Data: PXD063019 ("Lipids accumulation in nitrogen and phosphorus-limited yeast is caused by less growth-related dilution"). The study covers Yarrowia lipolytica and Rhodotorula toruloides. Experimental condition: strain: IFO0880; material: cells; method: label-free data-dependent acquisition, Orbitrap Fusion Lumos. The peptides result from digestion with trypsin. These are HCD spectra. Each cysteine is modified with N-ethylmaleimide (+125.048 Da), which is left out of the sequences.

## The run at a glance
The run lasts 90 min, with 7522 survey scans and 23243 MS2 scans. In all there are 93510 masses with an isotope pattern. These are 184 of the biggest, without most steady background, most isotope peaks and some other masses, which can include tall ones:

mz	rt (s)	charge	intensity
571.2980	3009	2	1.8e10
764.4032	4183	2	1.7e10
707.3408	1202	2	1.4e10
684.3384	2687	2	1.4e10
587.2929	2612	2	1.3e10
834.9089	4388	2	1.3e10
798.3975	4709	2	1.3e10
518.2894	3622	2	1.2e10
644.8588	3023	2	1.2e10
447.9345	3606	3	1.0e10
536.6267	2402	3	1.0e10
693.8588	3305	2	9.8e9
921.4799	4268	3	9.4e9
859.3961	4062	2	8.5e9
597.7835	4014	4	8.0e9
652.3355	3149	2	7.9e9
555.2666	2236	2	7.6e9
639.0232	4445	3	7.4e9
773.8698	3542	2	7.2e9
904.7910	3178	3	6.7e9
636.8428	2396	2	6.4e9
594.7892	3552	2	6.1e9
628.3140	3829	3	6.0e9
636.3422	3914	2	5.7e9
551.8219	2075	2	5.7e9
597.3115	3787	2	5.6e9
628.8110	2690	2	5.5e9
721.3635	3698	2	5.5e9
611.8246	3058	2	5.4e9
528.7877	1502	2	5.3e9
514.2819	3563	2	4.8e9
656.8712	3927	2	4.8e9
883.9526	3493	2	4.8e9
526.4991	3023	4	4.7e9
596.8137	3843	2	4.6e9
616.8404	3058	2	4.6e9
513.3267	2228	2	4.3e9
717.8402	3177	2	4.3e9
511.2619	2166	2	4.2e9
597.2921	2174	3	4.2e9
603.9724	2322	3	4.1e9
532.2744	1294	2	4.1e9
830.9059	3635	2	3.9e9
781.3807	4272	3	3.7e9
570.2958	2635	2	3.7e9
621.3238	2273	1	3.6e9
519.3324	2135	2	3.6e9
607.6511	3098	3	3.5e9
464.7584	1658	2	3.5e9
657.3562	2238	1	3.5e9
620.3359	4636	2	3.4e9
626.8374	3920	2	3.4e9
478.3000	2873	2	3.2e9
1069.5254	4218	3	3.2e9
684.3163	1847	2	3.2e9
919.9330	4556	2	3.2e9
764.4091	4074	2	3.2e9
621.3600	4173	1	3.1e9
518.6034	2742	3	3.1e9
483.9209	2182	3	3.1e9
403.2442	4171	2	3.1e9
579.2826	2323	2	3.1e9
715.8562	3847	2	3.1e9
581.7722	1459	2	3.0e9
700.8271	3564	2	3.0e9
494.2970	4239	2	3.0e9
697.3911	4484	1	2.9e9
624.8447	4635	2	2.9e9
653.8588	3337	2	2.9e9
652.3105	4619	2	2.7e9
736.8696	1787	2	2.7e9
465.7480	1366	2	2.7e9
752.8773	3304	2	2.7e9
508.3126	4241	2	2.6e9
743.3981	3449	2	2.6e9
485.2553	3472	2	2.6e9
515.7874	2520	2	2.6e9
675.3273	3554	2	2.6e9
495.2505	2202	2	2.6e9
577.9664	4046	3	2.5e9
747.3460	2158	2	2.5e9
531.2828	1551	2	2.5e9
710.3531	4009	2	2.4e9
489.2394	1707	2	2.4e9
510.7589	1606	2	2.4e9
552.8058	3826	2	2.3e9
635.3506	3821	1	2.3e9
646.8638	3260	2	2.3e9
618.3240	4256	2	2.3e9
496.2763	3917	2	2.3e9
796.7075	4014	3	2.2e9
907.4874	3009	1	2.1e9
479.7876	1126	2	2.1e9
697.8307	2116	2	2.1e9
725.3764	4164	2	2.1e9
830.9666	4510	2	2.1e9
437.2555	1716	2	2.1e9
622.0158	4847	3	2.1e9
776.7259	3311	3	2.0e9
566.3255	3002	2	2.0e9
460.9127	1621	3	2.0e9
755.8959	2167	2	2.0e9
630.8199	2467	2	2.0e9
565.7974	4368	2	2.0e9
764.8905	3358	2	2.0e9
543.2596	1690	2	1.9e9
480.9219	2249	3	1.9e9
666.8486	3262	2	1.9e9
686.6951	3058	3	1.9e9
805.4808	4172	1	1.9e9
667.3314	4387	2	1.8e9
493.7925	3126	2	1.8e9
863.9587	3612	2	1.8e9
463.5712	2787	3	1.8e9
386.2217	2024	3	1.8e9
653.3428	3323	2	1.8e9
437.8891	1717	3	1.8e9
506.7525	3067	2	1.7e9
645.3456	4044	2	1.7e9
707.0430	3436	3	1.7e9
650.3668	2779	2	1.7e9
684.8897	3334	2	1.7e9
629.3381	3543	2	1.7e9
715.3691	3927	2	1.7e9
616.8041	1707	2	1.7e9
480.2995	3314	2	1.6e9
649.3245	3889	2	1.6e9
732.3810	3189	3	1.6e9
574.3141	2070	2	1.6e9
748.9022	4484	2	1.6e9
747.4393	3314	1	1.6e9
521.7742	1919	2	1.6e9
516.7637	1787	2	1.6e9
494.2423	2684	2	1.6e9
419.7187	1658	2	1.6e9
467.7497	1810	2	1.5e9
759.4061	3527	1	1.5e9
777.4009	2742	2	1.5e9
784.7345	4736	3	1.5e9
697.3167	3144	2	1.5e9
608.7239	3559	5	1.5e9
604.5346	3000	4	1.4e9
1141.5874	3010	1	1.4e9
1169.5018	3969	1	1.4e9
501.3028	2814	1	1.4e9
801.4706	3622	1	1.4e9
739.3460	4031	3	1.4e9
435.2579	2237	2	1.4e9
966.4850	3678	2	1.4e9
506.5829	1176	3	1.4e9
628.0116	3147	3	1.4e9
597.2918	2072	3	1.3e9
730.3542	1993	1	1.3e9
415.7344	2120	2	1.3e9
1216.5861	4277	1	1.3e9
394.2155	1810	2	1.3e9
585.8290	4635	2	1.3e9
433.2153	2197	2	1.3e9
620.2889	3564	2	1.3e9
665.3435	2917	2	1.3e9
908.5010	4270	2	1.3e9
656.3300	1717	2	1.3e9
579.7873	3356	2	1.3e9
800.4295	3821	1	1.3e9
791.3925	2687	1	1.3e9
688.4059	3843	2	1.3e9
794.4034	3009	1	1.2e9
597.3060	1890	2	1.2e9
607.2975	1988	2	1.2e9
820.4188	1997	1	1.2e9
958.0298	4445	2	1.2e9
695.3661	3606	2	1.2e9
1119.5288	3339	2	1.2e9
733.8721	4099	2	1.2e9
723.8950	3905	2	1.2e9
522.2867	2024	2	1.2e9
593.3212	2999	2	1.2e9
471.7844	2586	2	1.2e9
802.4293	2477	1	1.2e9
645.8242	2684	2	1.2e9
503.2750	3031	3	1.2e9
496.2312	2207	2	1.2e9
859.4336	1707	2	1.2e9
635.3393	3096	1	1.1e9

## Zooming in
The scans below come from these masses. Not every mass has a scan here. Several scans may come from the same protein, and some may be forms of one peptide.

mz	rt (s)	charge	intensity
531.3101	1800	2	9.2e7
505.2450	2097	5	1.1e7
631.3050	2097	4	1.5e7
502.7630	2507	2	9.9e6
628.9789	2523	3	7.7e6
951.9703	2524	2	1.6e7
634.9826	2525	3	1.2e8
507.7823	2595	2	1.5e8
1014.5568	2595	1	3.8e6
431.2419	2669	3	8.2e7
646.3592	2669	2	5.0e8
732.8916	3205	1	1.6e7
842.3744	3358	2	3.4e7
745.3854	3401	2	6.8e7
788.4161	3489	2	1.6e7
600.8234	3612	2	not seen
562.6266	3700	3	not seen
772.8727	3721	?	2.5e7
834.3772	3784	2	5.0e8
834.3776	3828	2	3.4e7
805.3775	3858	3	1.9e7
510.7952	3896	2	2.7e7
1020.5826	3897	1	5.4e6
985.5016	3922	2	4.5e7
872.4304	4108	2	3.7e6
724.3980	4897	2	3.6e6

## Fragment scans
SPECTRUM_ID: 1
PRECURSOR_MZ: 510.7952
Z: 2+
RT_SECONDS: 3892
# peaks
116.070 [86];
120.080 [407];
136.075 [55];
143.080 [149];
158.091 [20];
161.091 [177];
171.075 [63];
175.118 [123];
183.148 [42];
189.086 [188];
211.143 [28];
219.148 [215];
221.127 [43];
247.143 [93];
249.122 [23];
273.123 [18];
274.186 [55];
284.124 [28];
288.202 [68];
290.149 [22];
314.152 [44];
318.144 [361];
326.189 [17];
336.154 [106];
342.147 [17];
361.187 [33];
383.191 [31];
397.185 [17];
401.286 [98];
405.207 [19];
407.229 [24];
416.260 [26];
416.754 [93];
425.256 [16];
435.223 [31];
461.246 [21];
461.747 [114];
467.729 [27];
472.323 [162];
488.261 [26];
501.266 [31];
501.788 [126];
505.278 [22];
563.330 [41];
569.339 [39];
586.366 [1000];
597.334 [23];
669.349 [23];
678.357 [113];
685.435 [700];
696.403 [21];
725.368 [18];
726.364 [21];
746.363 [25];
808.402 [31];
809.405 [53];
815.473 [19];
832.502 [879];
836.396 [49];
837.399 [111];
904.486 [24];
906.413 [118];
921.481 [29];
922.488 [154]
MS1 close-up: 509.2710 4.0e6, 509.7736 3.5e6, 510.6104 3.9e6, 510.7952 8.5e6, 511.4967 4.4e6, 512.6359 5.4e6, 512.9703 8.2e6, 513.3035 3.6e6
Rank 1: STFVNALLR
Est. probability: 0.99
Protein: BY PROTMAP: gi|472585334|gb|EMS22888.1| transmembrane GTPase fzo1 [Rhodosporidium toruloides NP11] gi|647399556|emb|CDR44414.1| RHTO0S09e03928g1_1 [Rhodosporidium toruloides] (FGENESH: predicted gene_11.183, A0A0K3CRP3)
Fragment annotation:
175.118	y1
288.202	y2
401.286	y3
472.323	y4
586.366	y5
685.435	y6
832.502	y7
416.754	y7²⁺
189.086	b2
336.154	b3
435.223	b4
158.091	y1-NH3
569.339	y5-NH3
815.473	y7-NH3
171.075	b2-H2O
318.144	b3-H2O
161.091	a2
407.229	a4
501.788	precursor-H2O²⁺
219.148	internal FV-CO
221.127	internal TF-CO
247.143	internal FV
249.122	internal TF
361.187	internal FVN
120.080	F immonium

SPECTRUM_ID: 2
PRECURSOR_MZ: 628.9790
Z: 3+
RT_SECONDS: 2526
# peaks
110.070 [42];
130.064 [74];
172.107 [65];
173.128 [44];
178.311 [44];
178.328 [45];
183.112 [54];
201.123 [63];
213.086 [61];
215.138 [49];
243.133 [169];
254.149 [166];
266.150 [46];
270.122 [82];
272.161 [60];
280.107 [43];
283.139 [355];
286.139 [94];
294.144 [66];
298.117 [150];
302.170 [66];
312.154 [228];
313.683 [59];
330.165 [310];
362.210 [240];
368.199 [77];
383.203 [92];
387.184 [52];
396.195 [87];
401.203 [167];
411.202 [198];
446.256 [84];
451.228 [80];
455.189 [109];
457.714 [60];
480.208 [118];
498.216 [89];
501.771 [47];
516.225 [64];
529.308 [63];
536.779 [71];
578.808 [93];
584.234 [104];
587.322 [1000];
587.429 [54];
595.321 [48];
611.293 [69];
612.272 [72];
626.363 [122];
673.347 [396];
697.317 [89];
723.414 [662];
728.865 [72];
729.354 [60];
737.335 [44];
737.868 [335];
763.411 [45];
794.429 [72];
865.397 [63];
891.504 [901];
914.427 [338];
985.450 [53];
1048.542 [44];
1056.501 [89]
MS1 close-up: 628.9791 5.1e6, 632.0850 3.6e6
Rank 1: [Glu->pyro-Glu]-EWLEGDPGQPAPPPERK
Est. probability: 0.55
Other candidates: [Glu->pyro-Glu]-EWIEGDPGQPAPPPERK (prob. 0.15)
The I/L forms fit the peaks equally well.
Protein: Uncharacterized protein (AAT19DRAFT_9835, A0A2T0A142), if the peptide is right
Fragment annotation (top candidate):
529.308	y4
626.363	y5
313.683	y5²⁺
723.414	y6
362.210	y6²⁺
891.504	y8
446.256	y8²⁺
587.322	y11²⁺
673.347	y13²⁺
737.868	y14²⁺
298.117	b2
411.202	b3
501.771	y9-NH3²⁺
578.808	y11-NH3²⁺
728.865	y14-H2O²⁺
729.354	y14-NH3²⁺
280.107	b2-H2O
270.122	a2
383.203	a3
213.086	internal DP
215.138	internal LE-CO
243.133	internal LE
266.150	internal PAP
283.139	internal PGQ
451.228	internal PGQPA

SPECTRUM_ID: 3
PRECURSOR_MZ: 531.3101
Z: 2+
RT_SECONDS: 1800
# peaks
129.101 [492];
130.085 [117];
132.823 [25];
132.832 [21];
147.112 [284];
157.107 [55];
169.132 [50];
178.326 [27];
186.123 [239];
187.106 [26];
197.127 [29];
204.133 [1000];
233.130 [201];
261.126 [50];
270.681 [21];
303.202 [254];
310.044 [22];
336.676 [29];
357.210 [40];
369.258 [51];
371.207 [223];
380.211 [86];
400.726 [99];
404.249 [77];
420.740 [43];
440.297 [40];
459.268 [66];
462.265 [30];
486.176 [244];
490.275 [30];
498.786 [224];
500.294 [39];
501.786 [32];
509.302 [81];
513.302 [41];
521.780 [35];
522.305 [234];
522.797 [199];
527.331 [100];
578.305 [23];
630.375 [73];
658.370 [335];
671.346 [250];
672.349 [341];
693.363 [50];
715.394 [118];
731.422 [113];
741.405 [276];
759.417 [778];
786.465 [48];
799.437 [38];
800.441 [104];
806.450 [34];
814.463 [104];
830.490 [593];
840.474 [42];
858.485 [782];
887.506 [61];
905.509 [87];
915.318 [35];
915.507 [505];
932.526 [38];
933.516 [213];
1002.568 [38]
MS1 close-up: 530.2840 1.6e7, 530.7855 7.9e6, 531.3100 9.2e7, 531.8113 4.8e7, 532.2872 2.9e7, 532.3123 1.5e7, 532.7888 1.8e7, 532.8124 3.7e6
Rank 1: RVIASMTVGK
Est. probability: 0.99
Protein: AP complex subunit beta (FGENESH: predicted gene_13.143, A0A0K3CP35)
Fragment annotation:
147.112	y1
204.133	y2
303.202	y3
404.249	y4
693.363	y7
806.450	y8
905.509	y9
369.258	b3
440.297	b4
527.331	b5
658.370	b6
759.417	b7
380.211	b7²⁺
858.485	b8
915.507	b9
129.101	y1-H2O
130.085	y1-NH3
186.123	y2-H2O
187.106	y2-NH3
887.506	y9-H2O
741.405	b7-H2O
371.207	b7-H2O²⁺
840.474	b8-H2O
420.740	b8-H2O²⁺
630.375	a6
731.422	a7
830.490	a8
522.305	precursor-H2O²⁺
522.797	precursor-NH3²⁺

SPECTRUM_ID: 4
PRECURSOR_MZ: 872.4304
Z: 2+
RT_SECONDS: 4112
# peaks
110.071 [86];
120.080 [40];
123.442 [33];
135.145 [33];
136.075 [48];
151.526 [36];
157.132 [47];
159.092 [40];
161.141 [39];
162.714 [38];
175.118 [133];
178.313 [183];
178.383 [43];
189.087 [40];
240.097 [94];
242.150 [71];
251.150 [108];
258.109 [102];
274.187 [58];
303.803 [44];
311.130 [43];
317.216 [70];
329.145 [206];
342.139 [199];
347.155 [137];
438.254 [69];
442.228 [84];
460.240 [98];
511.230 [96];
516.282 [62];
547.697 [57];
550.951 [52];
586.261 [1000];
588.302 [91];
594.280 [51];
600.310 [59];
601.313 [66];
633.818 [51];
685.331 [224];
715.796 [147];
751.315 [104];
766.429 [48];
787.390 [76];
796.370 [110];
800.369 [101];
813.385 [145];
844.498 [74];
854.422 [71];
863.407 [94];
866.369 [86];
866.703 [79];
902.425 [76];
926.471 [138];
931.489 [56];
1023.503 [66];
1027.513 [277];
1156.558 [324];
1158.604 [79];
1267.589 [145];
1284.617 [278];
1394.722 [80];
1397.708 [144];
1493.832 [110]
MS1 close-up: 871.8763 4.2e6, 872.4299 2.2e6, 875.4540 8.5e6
Rank 1: STSALQETIQVPFHEG
Est. probability: 0.99
Protein: PH domain-containing protein (AAT19DRAFT_10204, A0A2T0A013)
Fragment annotation:
342.139	y3
586.261	y5
685.331	y6
813.385	y7
926.471	y8
1027.513	y9
1156.558	y10
1284.617	y11
1397.708	y12
189.087	b2
347.155	b4
460.240	b5
588.302	b6
931.489	b9
1158.604	b11
796.370	y7-NH3
1267.589	y11-NH3
633.818	y11-H2O²⁺
258.109	b3-H2O
329.145	b4-H2O
442.228	b5-H2O
800.369	b8-H2O
242.150	internal LQ
511.230	internal PFHE
110.071	H immonium
120.080	F immonium

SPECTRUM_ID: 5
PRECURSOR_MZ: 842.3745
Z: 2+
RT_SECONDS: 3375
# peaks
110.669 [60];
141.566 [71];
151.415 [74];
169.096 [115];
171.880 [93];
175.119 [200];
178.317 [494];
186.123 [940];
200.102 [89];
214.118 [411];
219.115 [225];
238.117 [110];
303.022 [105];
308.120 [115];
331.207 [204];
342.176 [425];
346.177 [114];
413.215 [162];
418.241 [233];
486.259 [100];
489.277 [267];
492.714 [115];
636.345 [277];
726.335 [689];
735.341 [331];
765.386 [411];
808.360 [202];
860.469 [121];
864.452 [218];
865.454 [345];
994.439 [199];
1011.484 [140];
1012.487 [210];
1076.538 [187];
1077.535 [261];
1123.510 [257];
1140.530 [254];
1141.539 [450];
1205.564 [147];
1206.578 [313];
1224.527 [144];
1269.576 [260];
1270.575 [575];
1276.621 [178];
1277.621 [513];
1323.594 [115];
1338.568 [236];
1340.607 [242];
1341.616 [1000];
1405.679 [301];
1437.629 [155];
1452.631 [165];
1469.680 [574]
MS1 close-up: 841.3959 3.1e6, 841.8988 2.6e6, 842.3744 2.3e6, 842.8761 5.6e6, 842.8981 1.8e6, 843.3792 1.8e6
Rank 1: M[Oxidation]VVNTEWGAFDNER
Est. probability: 0.90
Protein: Phosphotransferase (FGENESH: predicted gene_12.176, A0A0K3CNU2)
Fragment annotation:
175.119	y1
808.360	y7
994.439	y8
1224.527	y10
1338.568	y11
1437.629	y12
346.177	b3
219.115	a2
Apparently also in the isolation window: NVQAEEM[Oxidation]VEFASGVR [z=2] - b2 214.118, y3 331.207, b3 342.176, b4 413.215, y4 418.241, y5 489.277, y6 636.345, y7 765.386, y8 864.452, y10 1140.530, y11 1269.576, y12 1340.607

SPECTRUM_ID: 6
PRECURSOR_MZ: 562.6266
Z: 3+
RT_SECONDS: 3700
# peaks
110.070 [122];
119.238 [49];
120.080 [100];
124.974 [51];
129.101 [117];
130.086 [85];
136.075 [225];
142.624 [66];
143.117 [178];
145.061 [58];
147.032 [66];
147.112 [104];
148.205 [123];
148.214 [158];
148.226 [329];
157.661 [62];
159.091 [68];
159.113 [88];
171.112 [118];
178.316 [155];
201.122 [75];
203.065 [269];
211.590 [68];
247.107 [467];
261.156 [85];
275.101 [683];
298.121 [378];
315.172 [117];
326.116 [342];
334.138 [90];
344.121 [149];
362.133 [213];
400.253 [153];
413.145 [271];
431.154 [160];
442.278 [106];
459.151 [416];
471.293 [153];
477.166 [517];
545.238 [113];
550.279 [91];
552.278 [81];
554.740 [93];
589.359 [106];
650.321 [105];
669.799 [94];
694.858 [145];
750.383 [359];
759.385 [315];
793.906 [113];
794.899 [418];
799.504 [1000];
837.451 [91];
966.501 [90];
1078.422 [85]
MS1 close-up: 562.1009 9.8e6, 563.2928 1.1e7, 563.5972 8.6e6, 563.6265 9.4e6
Rank 1: no peptide assigned

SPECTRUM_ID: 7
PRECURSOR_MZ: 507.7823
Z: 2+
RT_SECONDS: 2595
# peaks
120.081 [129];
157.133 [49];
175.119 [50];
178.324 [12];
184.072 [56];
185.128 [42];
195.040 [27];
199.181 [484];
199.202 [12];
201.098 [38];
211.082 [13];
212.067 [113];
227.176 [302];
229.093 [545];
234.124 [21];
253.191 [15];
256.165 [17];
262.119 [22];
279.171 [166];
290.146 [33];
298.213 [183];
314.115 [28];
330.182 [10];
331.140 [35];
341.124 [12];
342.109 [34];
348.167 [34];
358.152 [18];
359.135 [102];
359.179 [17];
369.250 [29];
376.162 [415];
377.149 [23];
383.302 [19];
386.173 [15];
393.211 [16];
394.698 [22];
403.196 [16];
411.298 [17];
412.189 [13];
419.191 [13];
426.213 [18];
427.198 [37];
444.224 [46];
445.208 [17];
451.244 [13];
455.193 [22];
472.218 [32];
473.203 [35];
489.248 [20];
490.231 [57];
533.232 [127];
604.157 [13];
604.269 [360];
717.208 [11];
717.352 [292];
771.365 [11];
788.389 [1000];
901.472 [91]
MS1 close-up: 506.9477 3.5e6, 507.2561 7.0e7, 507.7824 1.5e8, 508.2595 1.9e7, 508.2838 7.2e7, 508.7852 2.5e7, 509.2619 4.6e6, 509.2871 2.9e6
Rank 1: LLALANEDR
Est. probability: 0.99
Protein: Uncharacterized protein (AAT19DRAFT_9835, A0A2T0A142)
Fragment annotation:
175.119	y1
290.146	y2
419.191	y3
533.232	y4
604.269	y5
717.352	y6
359.179	y6²⁺
788.389	y7
394.698	y7²⁺
901.472	y8
451.244	y8²⁺
227.176	b2
298.213	b3
411.298	b4
771.365	y7-NH3
199.181	a2
383.302	a4
157.133	internal LA-CO
185.128	internal LA
256.165	internal ALA
369.250	internal LALA

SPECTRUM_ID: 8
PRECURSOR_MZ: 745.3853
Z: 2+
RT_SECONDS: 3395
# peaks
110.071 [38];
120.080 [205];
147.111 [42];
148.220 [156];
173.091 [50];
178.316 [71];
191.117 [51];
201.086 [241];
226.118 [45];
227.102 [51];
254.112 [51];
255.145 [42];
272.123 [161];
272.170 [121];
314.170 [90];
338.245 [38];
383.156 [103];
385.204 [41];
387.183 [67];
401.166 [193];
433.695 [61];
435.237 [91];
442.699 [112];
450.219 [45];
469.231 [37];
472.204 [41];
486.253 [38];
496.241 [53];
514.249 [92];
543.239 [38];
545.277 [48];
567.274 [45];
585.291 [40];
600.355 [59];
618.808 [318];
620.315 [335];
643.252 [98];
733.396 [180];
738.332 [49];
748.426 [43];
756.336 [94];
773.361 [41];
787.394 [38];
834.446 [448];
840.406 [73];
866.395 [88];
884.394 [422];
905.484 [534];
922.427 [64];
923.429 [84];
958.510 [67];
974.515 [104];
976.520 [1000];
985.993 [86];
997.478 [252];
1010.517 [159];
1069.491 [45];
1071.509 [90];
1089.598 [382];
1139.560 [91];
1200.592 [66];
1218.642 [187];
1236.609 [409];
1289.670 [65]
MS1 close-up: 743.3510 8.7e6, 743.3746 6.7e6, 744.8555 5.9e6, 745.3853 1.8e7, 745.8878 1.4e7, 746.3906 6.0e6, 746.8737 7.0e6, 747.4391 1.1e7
Rank 1: EAAELAATLGQYPR
Est. probability: 0.50
Other candidates: EAAEIAATLGQYPR (prob. 0.50)
The I/L forms fit the peaks equally well.
Protein: RHTO0S09e03862g1_1 (FGENESH: predicted gene_11.186, A0A061B4J3)
Fragment annotation (top candidate):
272.170	y2
435.237	y3
620.315	y5
733.396	y6
834.446	y7
905.484	y8
976.520	y9
1089.598	y10
1218.642	y11
1289.670	y12
201.086	b2
272.123	b3
401.166	b4
514.249	b5
585.291	b6
255.145	y2-NH3
958.510	y9-H2O
254.112	b3-H2O
383.156	b4-H2O
496.241	b5-H2O
567.274	b6-H2O
1200.592	b12-H2O
173.091	a2
486.253	a5
314.170	internal AEL

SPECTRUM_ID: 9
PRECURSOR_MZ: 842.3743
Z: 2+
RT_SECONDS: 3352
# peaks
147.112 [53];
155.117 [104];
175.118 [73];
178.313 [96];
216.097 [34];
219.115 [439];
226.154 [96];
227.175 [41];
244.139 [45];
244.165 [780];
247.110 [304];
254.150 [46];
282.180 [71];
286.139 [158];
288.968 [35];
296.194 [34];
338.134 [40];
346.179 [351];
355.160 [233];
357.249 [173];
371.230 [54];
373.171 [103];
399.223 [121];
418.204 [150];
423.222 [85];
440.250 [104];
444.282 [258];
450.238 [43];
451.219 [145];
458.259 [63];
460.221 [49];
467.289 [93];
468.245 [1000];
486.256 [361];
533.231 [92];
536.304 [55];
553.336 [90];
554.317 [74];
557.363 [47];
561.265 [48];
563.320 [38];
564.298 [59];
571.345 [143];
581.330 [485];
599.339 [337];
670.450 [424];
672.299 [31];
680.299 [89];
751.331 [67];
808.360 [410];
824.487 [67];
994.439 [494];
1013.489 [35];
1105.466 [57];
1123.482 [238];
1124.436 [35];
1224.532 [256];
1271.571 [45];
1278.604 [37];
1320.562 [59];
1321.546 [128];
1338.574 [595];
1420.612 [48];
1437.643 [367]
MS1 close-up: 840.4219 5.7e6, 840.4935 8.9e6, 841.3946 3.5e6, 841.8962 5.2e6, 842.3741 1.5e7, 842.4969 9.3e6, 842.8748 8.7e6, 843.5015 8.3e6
Same precursor as scan 5 and at about the same time. Recurring here: scan 5's b3, y1, y7, y8, y10, y11 and y12.
Rank 1: M[Oxidation]VVNTEWGAFDNER
Est. probability: 0.99
Protein: Phosphotransferase (FGENESH: predicted gene_12.176, A0A0K3CNU2)
Fragment annotation:
175.118	y1
418.204	y3
533.231	y4
680.299	y5
751.331	y6
808.360	y7
994.439	y8
1123.482	y9
1224.532	y10
1338.574	y11
1437.643	y12
247.110	b2
346.179	b3
460.221	b4
561.265	b5
1105.466	y9-H2O
1320.562	y11-H2O
1321.546	y11-NH3
1420.612	y12-NH3
282.180	b3-CH4SO
672.299	b6-H2O
219.115	a2
216.097	internal NT

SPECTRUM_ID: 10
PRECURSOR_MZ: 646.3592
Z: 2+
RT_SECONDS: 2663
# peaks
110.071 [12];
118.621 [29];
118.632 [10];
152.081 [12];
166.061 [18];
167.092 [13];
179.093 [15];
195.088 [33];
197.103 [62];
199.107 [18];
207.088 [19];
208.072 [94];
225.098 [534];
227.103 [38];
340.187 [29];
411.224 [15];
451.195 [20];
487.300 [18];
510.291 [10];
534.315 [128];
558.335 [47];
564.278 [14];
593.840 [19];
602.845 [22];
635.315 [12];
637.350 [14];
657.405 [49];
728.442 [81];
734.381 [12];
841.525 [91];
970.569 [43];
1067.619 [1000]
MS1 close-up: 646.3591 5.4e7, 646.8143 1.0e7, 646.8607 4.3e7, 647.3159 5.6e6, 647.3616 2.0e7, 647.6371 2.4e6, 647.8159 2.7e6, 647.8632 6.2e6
Rank 1: SHPELAVAALQR
Est. probability: 0.99
Protein: RHTO0S09e03862g1_1 (FGENESH: predicted gene_11.186, A0A061B4J3)
Fragment annotation:
487.300	y4
558.335	y5
657.405	y6
728.442	y7
841.525	y8
970.569	y9
1067.619	y10
534.315	y10²⁺
602.845	y11²⁺
225.098	b2
451.195	b4
564.278	b5
635.315	b6
734.381	b7
593.840	y11-H2O²⁺
207.088	b2-H2O
197.103	a2
637.350	precursor-H2O²⁺
199.107	internal PE-CO
227.103	internal PE
340.187	internal PEL
411.224	internal PELA
510.291	internal PELAV
110.071	H immonium

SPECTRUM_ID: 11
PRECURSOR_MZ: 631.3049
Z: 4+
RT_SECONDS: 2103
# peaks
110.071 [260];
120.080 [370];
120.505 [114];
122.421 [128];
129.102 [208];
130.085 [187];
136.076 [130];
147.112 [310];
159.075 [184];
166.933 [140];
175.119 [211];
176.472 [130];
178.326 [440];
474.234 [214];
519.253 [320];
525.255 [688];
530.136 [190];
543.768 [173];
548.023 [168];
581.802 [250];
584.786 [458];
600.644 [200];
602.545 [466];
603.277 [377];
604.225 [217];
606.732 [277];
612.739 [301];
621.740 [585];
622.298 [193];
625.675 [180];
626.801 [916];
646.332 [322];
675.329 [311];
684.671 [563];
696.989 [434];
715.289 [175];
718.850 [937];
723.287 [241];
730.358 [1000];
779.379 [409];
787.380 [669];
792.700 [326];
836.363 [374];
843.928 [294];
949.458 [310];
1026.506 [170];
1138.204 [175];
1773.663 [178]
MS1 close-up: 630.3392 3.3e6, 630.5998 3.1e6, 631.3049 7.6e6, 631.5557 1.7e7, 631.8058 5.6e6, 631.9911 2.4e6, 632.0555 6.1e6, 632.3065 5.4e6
Rank 1: DAFHDHIIHSHRPPMPEAASEK
Est. probability: 0.99
Protein: Uncharacterized protein (AAT19DRAFT_9835, A0A2T0A142)
Fragment annotation:
147.112	y1
675.329	y12²⁺
718.850	y13²⁺
787.380	y14²⁺
525.255	y14³⁺
843.928	y15²⁺
600.644	y16³⁺
646.332	y17³⁺
1026.506	y18²⁺
684.671	y18³⁺
730.358	y19³⁺
548.023	y19⁴⁺
779.379	y20³⁺
584.786	y20⁴⁺
602.545	y21⁴⁺
723.287	b6
836.363	b7
949.458	b8
543.768	b9²⁺
696.989	b18³⁺
792.700	b21³⁺
129.102	y1-H2O
130.085	y1-NH3
159.075	a2
626.801	precursor-H2O⁴⁺
110.071	H immonium
120.080	F immonium

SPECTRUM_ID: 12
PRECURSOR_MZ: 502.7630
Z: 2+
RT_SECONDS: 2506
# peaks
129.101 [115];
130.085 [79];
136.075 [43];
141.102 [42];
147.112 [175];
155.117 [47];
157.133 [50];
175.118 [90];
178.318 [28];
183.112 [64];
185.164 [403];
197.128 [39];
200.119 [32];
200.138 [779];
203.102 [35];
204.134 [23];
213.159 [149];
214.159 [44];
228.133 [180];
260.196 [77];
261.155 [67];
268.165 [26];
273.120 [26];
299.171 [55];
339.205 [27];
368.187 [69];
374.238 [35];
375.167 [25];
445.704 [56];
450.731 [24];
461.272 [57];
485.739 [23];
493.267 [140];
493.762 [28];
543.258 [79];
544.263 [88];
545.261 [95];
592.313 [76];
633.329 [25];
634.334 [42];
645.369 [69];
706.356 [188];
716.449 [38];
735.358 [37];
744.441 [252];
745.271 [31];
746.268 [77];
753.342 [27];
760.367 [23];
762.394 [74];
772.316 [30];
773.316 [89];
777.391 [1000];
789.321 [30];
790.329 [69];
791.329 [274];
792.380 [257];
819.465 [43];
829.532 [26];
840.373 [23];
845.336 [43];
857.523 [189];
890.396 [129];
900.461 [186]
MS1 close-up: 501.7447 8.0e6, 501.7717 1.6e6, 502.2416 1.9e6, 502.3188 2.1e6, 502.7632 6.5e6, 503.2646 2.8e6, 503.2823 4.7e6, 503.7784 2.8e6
Rank 1: NIANMSLGGK
Est. probability: 0.99
Protein: Uncharacterized protein (AAT19DRAFT_9835, A0A2T0A142)
Fragment annotation:
147.112	y1
204.134	y2
261.155	y3
374.238	y4
461.272	y5
592.313	y6
706.356	y7
777.391	y8
228.133	b2
299.171	b3
129.101	y1-H2O
130.085	y1-NH3
760.367	y8-NH3
200.138	a2
493.762	precursor-H2O²⁺

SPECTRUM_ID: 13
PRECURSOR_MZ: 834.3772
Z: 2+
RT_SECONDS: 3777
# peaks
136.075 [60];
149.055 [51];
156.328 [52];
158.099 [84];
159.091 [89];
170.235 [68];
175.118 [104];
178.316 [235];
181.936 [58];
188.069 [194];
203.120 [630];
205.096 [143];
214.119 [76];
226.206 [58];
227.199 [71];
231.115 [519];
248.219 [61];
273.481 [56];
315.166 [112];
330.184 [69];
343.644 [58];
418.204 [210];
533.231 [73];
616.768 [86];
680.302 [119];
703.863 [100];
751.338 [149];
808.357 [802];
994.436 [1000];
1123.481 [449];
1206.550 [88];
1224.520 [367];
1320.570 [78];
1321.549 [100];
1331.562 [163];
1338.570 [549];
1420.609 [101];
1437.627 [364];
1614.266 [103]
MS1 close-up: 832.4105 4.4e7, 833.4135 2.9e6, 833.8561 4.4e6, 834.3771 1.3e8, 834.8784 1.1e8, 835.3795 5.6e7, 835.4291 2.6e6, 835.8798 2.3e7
Relative to scan 9, the neutral mass is about 15.99 Da lighter. Recurring here: that scan's y5, y6, y7, y8, y9, y10, y11 and y12. Shifted by that mass: scan 9's b2 to 231.115, b3 to 330.184.
Rank 1: MVVNTEWGAFDNER
Est. probability: 0.99
Protein: Phosphotransferase (FGENESH: predicted gene_12.176, A0A0K3CNU2)
Fragment annotation:
175.118	y1
418.204	y3
533.231	y4
680.302	y5
751.338	y6
808.357	y7
994.436	y8
1123.481	y9
1224.520	y10
1338.570	y11
1437.627	y12
231.115	b2
330.184	b3
1320.570	y11-H2O
1321.549	y11-NH3
1420.609	y12-NH3
203.120	a2
214.119	internal VN
315.166	internal VNT
159.091	W immonium

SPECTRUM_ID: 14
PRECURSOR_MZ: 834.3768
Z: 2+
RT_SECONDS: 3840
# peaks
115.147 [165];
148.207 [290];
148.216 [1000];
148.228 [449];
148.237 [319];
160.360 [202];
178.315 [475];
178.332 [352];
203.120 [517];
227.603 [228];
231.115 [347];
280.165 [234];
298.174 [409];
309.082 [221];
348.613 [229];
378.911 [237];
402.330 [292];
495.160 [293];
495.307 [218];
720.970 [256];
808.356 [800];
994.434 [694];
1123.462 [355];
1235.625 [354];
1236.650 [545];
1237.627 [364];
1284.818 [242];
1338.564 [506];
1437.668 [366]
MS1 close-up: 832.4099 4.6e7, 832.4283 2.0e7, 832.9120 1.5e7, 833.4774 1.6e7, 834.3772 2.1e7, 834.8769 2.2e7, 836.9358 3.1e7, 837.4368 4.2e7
The same precursor as scan 13. Shared peaks include scan 13's b2, y7, y8 and y11.
Rank 1: MVVNTEWGAFDNER
Est. probability: 0.90
Protein: Phosphotransferase (FGENESH: predicted gene_12.176, A0A0K3CNU2)
Fragment annotation:
808.356	y7
994.434	y8
1338.564	y11
231.115	b2
203.120	a2

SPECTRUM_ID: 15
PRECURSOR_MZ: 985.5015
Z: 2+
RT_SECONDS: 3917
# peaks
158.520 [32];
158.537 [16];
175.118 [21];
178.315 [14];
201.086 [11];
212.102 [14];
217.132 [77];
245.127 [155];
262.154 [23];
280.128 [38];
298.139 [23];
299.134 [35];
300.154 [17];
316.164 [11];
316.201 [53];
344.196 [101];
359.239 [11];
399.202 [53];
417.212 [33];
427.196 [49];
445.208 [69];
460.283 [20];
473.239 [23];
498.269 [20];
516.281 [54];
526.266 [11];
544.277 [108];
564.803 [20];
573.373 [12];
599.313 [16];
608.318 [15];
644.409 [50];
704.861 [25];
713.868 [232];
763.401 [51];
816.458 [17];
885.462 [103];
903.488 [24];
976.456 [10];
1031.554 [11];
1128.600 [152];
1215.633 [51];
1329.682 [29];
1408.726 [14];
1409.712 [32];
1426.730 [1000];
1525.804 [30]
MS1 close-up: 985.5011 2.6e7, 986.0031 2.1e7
Rank 1: EAPFVPNSPQSGDALTAIR
Est. probability: 0.99
Protein: Phosphotransferase (FGENESH: predicted gene_12.176, A0A0K3CNU2)
Fragment annotation:
175.118	y1
359.239	y3
460.283	y4
573.373	y5
644.409	y6
816.458	y8
903.488	y9
1031.554	y10
516.281	y10²⁺
1128.600	y11
564.803	y11²⁺
1215.633	y12
608.318	y12²⁺
1329.682	y13
1426.730	y14
713.868	y14²⁺
1525.804	y15
763.401	y15²⁺
885.462	y17²⁺
201.086	b2
298.139	b3
445.208	b4
544.277	b5
599.313	y12-H2O²⁺
1408.726	y14-H2O
1409.712	y14-NH3
704.861	y14-H2O²⁺
280.128	b3-H2O
427.196	b4-H2O
526.266	b5-H2O
417.212	a4
212.102	internal PN
217.132	internal PF-CO
245.127	internal PF
299.134	internal PNS
300.154	internal DAL
316.164	internal APF
344.196	internal PFV

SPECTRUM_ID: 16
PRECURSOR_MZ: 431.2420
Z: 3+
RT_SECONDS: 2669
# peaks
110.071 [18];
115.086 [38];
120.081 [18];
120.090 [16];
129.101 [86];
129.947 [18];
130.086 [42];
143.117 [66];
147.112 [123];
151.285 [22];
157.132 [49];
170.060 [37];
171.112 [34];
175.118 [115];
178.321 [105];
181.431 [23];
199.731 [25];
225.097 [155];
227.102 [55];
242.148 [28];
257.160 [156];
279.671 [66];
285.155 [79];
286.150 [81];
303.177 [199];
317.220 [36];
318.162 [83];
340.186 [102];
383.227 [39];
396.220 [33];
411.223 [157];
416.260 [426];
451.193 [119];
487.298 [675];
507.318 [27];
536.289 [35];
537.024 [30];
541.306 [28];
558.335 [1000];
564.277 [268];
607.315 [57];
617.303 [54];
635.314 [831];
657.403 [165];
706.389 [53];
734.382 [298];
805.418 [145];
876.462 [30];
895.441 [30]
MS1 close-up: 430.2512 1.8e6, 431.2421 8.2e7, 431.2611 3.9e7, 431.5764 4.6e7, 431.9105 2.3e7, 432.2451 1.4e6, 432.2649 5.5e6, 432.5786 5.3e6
Same neutral mass as scan 10, in a different charge state and at about the same time. Recurring here: scan 10's b2, b4, b5, b6, b7, y4, y5 and y6.
Rank 1: SHPELAVAALQR
Est. probability: 0.99
Protein: RHTO0S09e03862g1_1 (FGENESH: predicted gene_11.186, A0A061B4J3)
Fragment annotation:
175.118	y1
303.177	y2
416.260	y3
487.298	y4
558.335	y5
279.671	y5²⁺
657.403	y6
225.097	b2
451.193	b4
564.277	b5
635.314	b6
318.162	b6²⁺
734.382	b7
805.418	b8
876.462	b9
286.150	y2-NH3
541.306	y5-NH3
617.303	b6-H2O
607.315	a6
706.389	a7
143.117	internal AV-CO
171.112	internal AV
227.102	internal PE
242.148	internal LQ
340.186	internal PEL
411.223	internal PELA
110.071	H immonium

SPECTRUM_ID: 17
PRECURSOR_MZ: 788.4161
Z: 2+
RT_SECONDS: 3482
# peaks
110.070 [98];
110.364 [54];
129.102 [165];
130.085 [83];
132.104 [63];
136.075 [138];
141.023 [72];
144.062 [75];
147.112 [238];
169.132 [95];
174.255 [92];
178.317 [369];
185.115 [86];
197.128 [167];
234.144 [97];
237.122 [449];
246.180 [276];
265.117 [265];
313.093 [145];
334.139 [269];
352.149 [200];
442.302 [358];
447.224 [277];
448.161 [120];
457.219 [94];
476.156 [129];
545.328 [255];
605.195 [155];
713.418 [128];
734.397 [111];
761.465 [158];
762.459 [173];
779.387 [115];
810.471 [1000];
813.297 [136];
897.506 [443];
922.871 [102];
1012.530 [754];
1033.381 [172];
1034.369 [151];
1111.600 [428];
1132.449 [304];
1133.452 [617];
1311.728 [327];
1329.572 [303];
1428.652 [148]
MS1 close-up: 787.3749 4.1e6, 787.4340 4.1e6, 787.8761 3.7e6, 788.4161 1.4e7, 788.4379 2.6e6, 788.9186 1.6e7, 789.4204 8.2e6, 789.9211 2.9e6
Rank 1: TYSLVDSPPAPTLSK
Est. probability: 0.99
Protein: BY PROTMAP: gi|472585334|gb|EMS22888.1| transmembrane GTPase fzo1 [Rhodosporidium toruloides NP11] gi|647399556|emb|CDR44414.1| RHTO0S09e03928g1_1 [Rhodosporidium toruloides] (FGENESH: predicted gene_11.183, A0A0K3CRP3)
Fragment annotation:
147.112	y1
234.144	y2
545.328	y5
713.418	y7
810.471	y8
897.506	y9
1012.530	y10
1111.600	y11
1311.728	y13
265.117	b2
352.149	b3
129.102	y1-H2O
130.085	y1-NH3
334.139	b3-H2O
447.224	b4-H2O
237.122	a2
136.075	Y immonium

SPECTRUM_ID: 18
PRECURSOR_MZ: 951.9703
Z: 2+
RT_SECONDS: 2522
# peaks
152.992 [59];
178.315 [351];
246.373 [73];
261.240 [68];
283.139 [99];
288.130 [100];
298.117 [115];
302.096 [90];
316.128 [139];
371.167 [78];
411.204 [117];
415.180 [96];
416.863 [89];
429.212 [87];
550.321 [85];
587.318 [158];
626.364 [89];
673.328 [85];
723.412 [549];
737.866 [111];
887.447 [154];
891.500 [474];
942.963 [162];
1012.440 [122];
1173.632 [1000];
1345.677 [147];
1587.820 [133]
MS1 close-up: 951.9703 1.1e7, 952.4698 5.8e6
Rank 1: EWLEGDPGQPAPPPERK
Est. probability: 0.50
Other candidates: EWIEGDPGQPAPPPERK (prob. 0.50)
The I/L forms fit the peaks equally well.
Protein: Uncharacterized protein (AAT19DRAFT_9835, A0A2T0A142)
Fragment annotation (top candidate):
626.364	y5
723.412	y6
891.500	y8
1173.632	y11
587.318	y11²⁺
1345.677	y13
737.866	y14²⁺
1587.820	y15
887.447	y16²⁺
316.128	b2
429.212	b3
1012.440	b9
298.117	b2-H2O
411.204	b3-H2O
288.130	a2
942.963	precursor-H2O²⁺
283.139	internal PGQ
302.096	internal EGD
415.180	internal LEGD

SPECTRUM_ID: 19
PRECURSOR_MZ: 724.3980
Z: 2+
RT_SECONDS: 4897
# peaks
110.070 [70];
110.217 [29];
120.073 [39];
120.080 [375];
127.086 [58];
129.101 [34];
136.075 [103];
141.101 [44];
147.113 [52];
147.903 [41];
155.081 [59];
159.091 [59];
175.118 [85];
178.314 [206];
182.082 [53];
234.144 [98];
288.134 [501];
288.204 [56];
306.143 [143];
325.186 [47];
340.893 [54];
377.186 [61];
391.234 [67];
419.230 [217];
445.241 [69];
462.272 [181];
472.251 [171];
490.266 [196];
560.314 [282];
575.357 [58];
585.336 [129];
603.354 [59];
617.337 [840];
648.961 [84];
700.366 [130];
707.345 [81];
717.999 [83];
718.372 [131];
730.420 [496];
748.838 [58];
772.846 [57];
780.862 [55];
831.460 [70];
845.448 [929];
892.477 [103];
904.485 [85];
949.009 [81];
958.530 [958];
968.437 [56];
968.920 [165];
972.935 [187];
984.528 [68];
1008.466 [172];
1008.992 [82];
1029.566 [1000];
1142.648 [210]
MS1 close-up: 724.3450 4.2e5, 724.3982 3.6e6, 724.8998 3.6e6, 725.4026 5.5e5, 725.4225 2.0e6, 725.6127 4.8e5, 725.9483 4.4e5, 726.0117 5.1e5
Rank 1: GTFLALDLGGTNLR
Est. probability: 0.99
Protein: Phosphotransferase (FGENESH: predicted gene_12.176, A0A0K3CNU2)
Fragment annotation:
175.118	y1
288.204	y2
560.314	y5
617.337	y6
730.420	y7
845.448	y8
958.530	y9
1029.566	y10
1142.648	y11
306.143	b3
419.230	b4
490.266	b5
603.354	b6
718.372	b7
831.460	b8
288.134	b3-H2O
472.251	b5-H2O
585.336	b6-H2O
700.366	b7-H2O
391.234	a4
462.272	a5
575.357	a6
120.080	F immonium

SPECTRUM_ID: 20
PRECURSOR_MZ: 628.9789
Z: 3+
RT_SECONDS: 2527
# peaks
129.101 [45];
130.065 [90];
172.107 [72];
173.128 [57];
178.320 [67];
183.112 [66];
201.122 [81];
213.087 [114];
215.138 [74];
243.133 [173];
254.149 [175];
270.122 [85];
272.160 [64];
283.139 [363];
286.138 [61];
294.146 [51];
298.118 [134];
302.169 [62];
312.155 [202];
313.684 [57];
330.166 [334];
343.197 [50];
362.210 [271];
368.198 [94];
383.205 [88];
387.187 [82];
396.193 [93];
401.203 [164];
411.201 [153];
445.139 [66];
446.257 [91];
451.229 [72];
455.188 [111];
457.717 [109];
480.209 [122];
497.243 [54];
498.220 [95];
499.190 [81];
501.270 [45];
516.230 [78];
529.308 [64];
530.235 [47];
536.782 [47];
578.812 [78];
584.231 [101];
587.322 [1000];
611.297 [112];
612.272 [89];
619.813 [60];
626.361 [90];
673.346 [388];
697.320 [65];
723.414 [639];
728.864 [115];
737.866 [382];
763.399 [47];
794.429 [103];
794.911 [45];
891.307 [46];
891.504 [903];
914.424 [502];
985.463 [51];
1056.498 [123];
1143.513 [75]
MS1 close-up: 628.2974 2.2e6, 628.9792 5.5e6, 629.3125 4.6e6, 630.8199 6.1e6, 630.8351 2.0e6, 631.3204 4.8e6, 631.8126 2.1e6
Rank 1: [Glu->pyro-Glu]-EWLEGDPGQPAPPPERK
Est. probability: 0.55
Other candidates: [Glu->pyro-Glu]-EWIEGDPGQPAPPPERK (prob. 0.15)
The I/L forms fit the peaks equally well.
Protein: Uncharacterized protein (AAT19DRAFT_9835, A0A2T0A142), if the peptide is right
Fragment annotation (top candidate):
529.308	y4
626.361	y5
313.684	y5²⁺
723.414	y6
362.210	y6²⁺
891.504	y8
446.257	y8²⁺
587.322	y11²⁺
673.346	y13²⁺
737.866	y14²⁺
298.118	b2
411.201	b3
129.101	y1-H2O
578.812	y11-NH3²⁺
728.864	y14-H2O²⁺
270.122	a2
383.205	a3
213.087	internal DP
215.138	internal LE-CO
243.133	internal LE
283.139	internal PGQ
451.229	internal PGQPA

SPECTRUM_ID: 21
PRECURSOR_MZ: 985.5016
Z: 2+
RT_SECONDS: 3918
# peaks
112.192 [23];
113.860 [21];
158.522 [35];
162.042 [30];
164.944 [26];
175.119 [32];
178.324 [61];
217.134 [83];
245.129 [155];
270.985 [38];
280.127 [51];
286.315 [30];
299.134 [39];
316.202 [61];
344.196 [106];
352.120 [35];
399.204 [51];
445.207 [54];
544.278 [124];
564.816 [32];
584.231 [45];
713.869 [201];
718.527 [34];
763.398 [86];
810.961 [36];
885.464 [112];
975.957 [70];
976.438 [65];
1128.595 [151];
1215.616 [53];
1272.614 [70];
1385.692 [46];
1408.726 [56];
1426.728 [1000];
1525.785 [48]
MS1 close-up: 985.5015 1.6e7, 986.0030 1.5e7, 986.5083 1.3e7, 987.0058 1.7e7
The same precursor as scan 15 and at about the same time. Shared peaks include scan 15's y1, y11, y12, y14, y14²⁺, y15, y15²⁺ and y17²⁺.
Rank 1: EAPFVPNSPQSGDALTAIR
Est. probability: 0.90
Protein: Phosphotransferase (FGENESH: predicted gene_12.176, A0A0K3CNU2)
Fragment annotation:
175.119	y1
1128.595	y11
1215.616	y12
1426.728	y14
713.869	y14²⁺
1525.785	y15
763.398	y15²⁺
885.464	y17²⁺
445.207	b4
544.278	b5
1408.726	y14-H2O
280.127	b3-H2O
217.134	internal PF-CO
245.129	internal PF
299.134	internal PNS
344.196	internal PFV

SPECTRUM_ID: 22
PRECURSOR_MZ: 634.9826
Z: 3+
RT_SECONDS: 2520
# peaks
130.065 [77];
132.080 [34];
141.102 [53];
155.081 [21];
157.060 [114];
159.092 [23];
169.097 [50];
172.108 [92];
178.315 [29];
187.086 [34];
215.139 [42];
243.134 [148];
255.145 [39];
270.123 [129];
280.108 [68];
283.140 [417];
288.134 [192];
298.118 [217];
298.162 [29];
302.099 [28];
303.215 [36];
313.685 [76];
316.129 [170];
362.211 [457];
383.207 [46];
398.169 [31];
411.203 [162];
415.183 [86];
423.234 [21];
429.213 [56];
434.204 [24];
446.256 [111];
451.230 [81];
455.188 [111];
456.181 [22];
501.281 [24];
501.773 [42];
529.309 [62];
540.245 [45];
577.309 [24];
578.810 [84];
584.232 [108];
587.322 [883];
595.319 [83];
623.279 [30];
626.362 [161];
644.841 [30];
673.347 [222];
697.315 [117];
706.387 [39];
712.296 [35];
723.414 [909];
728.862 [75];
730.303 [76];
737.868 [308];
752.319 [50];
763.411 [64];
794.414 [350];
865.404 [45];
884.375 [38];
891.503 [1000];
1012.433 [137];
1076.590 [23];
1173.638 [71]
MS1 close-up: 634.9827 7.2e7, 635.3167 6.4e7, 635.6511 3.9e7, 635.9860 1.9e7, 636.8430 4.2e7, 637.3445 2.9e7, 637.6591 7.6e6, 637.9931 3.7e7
Rank 1: EWLEGDPGQPAPPPERK
Est. probability: 0.50
Other candidates: EWIEGDPGQPAPPPERK (prob. 0.50)
The I/L forms fit the peaks equally well.
Protein: Uncharacterized protein (AAT19DRAFT_9835, A0A2T0A142)
Fragment annotation (top candidate):
303.215	y2
529.309	y4
626.362	y5
313.685	y5²⁺
723.414	y6
362.211	y6²⁺
891.503	y8
446.256	y8²⁺
1076.590	y10
1173.638	y11
587.322	y11²⁺
644.841	y12²⁺
673.347	y13²⁺
737.868	y14²⁺
794.414	y15²⁺
316.129	b2
429.213	b3
730.303	b6
884.375	b8
1012.433	b9
706.387	y6-NH3
501.281	y9-H2O²⁺
501.773	y9-NH3²⁺
578.810	y11-NH3²⁺
728.862	y14-H2O²⁺
298.118	b2-H2O
411.203	b3-H2O
540.245	b4-H2O
712.296	b6-H2O
288.134	a2
141.102	internal PA-CO
155.081	internal PG
169.097	internal PA
215.139	internal LE-CO
243.134	internal LE
283.140	internal PGQ
302.099	internal EGD
398.169	internal DPGQ
415.183	internal LEGD
451.230	internal PGQPA
577.309	internal PPPER
159.092	W immonium

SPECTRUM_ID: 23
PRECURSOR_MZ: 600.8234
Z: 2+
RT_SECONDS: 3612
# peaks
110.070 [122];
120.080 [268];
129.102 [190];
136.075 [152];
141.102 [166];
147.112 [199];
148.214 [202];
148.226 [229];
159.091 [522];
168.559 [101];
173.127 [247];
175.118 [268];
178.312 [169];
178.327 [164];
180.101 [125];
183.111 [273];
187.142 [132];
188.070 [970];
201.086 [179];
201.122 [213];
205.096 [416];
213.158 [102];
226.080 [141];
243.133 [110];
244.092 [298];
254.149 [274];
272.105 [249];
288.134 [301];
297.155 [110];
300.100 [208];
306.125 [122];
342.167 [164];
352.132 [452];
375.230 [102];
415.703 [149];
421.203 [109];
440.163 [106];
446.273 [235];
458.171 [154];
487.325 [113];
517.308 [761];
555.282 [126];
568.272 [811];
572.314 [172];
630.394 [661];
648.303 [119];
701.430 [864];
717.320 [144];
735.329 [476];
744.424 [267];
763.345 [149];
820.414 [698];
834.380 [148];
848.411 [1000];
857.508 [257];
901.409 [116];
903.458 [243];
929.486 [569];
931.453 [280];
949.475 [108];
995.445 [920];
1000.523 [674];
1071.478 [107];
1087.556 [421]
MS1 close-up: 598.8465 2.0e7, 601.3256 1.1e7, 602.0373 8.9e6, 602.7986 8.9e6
Rank 1: LSACAIAATVR
Est. probability: 0.99
Protein: Phosphotransferase (FGENESH: predicted gene_12.176, A0A0K3CNU2)
Fragment annotation:
175.118	y1
375.230	y3
446.273	y4
517.308	y5
630.394	y6
701.430	y7
929.486	y8
1000.523	y9
1087.556	y10
201.122	b2
183.111	b2-H2O
254.149	b3-H2O
173.127	a2
458.171	internal SACA

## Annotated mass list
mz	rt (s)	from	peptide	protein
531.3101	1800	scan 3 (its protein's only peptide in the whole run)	RVIASMTVGK	AP complex subunit beta (A0A0K3CP35) (rests on one peptide)
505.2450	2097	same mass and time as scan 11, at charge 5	DAFHDHIIHSHRPPMPEAASEK	Uncharacterized protein (A0A2T0A142)
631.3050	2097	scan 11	DAFHDHIIHSHRPPMPEAASEK	Uncharacterized protein (A0A2T0A142)
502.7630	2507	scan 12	NIANMSLGGK	Uncharacterized protein (A0A2T0A142)
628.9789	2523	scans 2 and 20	[Glu->pyro-Glu]-EWLEGDPGQPAPPPERK (uncertain)	Uncharacterized protein (A0A2T0A142), if the peptide is right
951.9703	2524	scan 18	EWLEGDPGQPAPPPERK (I or L uncertain)	Uncharacterized protein (A0A2T0A142)
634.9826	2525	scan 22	EWLEGDPGQPAPPPERK (I or L uncertain)	Uncharacterized protein (A0A2T0A142)
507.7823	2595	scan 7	LLALANEDR	Uncharacterized protein (A0A2T0A142)
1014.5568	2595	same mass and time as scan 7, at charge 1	LLALANEDR	Uncharacterized protein (A0A2T0A142)
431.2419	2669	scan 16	SHPELAVAALQR	RHTO0S09e03862g1_1 (A0A061B4J3)
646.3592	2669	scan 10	SHPELAVAALQR	RHTO0S09e03862g1_1 (A0A061B4J3)
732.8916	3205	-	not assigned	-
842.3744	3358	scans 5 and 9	M[Oxidation]VVNTEWGAFDNER	Phosphotransferase (A0A0K3CNU2)
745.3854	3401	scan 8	EAAELAATLGQYPR (I or L uncertain)	RHTO0S09e03862g1_1 (A0A061B4J3)
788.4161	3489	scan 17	TYSLVDSPPAPTLSK	BY PROTMAP: gi|472585334|gb|EMS22888.1| transmembrane GTPase fzo1 [Rhodosporidium toruloides NP11] gi|647399556|emb|CDR44414.1| RHTO0S09e03928g1_1 [Rhodosporidium toruloides] (A0A0K3CRP3)
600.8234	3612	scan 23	LSACAIAATVR	Phosphotransferase (A0A0K3CNU2)
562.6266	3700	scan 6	not assigned	-
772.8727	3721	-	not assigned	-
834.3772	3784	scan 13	MVVNTEWGAFDNER	Phosphotransferase (A0A0K3CNU2)
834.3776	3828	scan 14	MVVNTEWGAFDNER	Phosphotransferase (A0A0K3CNU2)
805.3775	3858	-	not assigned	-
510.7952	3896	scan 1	STFVNALLR	BY PROTMAP: gi|472585334|gb|EMS22888.1| transmembrane GTPase fzo1 [Rhodosporidium toruloides NP11] gi|647399556|emb|CDR44414.1| RHTO0S09e03928g1_1 [Rhodosporidium toruloides] (A0A0K3CRP3)
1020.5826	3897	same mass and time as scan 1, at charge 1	STFVNALLR	BY PROTMAP: gi|472585334|gb|EMS22888.1| transmembrane GTPase fzo1 [Rhodosporidium toruloides NP11] gi|647399556|emb|CDR44414.1| RHTO0S09e03928g1_1 [Rhodosporidium toruloides] (A0A0K3CRP3)
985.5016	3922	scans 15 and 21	EAPFVPNSPQSGDALTAIR	Phosphotransferase (A0A0K3CNU2)
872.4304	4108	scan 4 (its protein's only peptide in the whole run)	STSALQETIQVPFHEG	PH domain-containing protein (A0A2T0A013) (rests on one peptide)
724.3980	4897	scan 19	GTFLALDLGGTNLR	Phosphotransferase (A0A0K3CNU2)

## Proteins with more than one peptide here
- Scans 1 and 17: 2 peptides of BY PROTMAP: gi|472585334|gb|EMS22888.1| transmembrane GTPase fzo1 [Rhodosporidium toruloides NP11] gi|647399556|emb|CDR44414.1| RHTO0S09e03928g1_1 [Rhodosporidium toruloides] (FGENESH: predicted gene_11.183, A0A0K3CRP3). These scans cover residues 172-186 and 265-273 of its 951 residues.
- Scans 5, 9, 13, 14, 15, 19, 21 and 23: 4 peptides of Phosphotransferase (FGENESH: predicted gene_12.176, A0A0K3CNU2). These scans cover residues 82-95, 270-283, 357-375 and 411-421 of its 504 residues.
- Scans 7, 11, 12, 18 and 22: 4 peptides of Uncharacterized protein (AAT19DRAFT_9835, A0A2T0A142). These scans cover residues 569-590, 719-735, 1018-1027 and 1032-1040 of its 1269 residues. Scans 2 and 20 may belong here too.
- Scans 8, 10 and 16: 2 peptides of RHTO0S09e03862g1_1 (FGENESH: predicted gene_11.186, A0A061B4J3). These scans cover residues 89-100 and 161-174 of its 289 residues.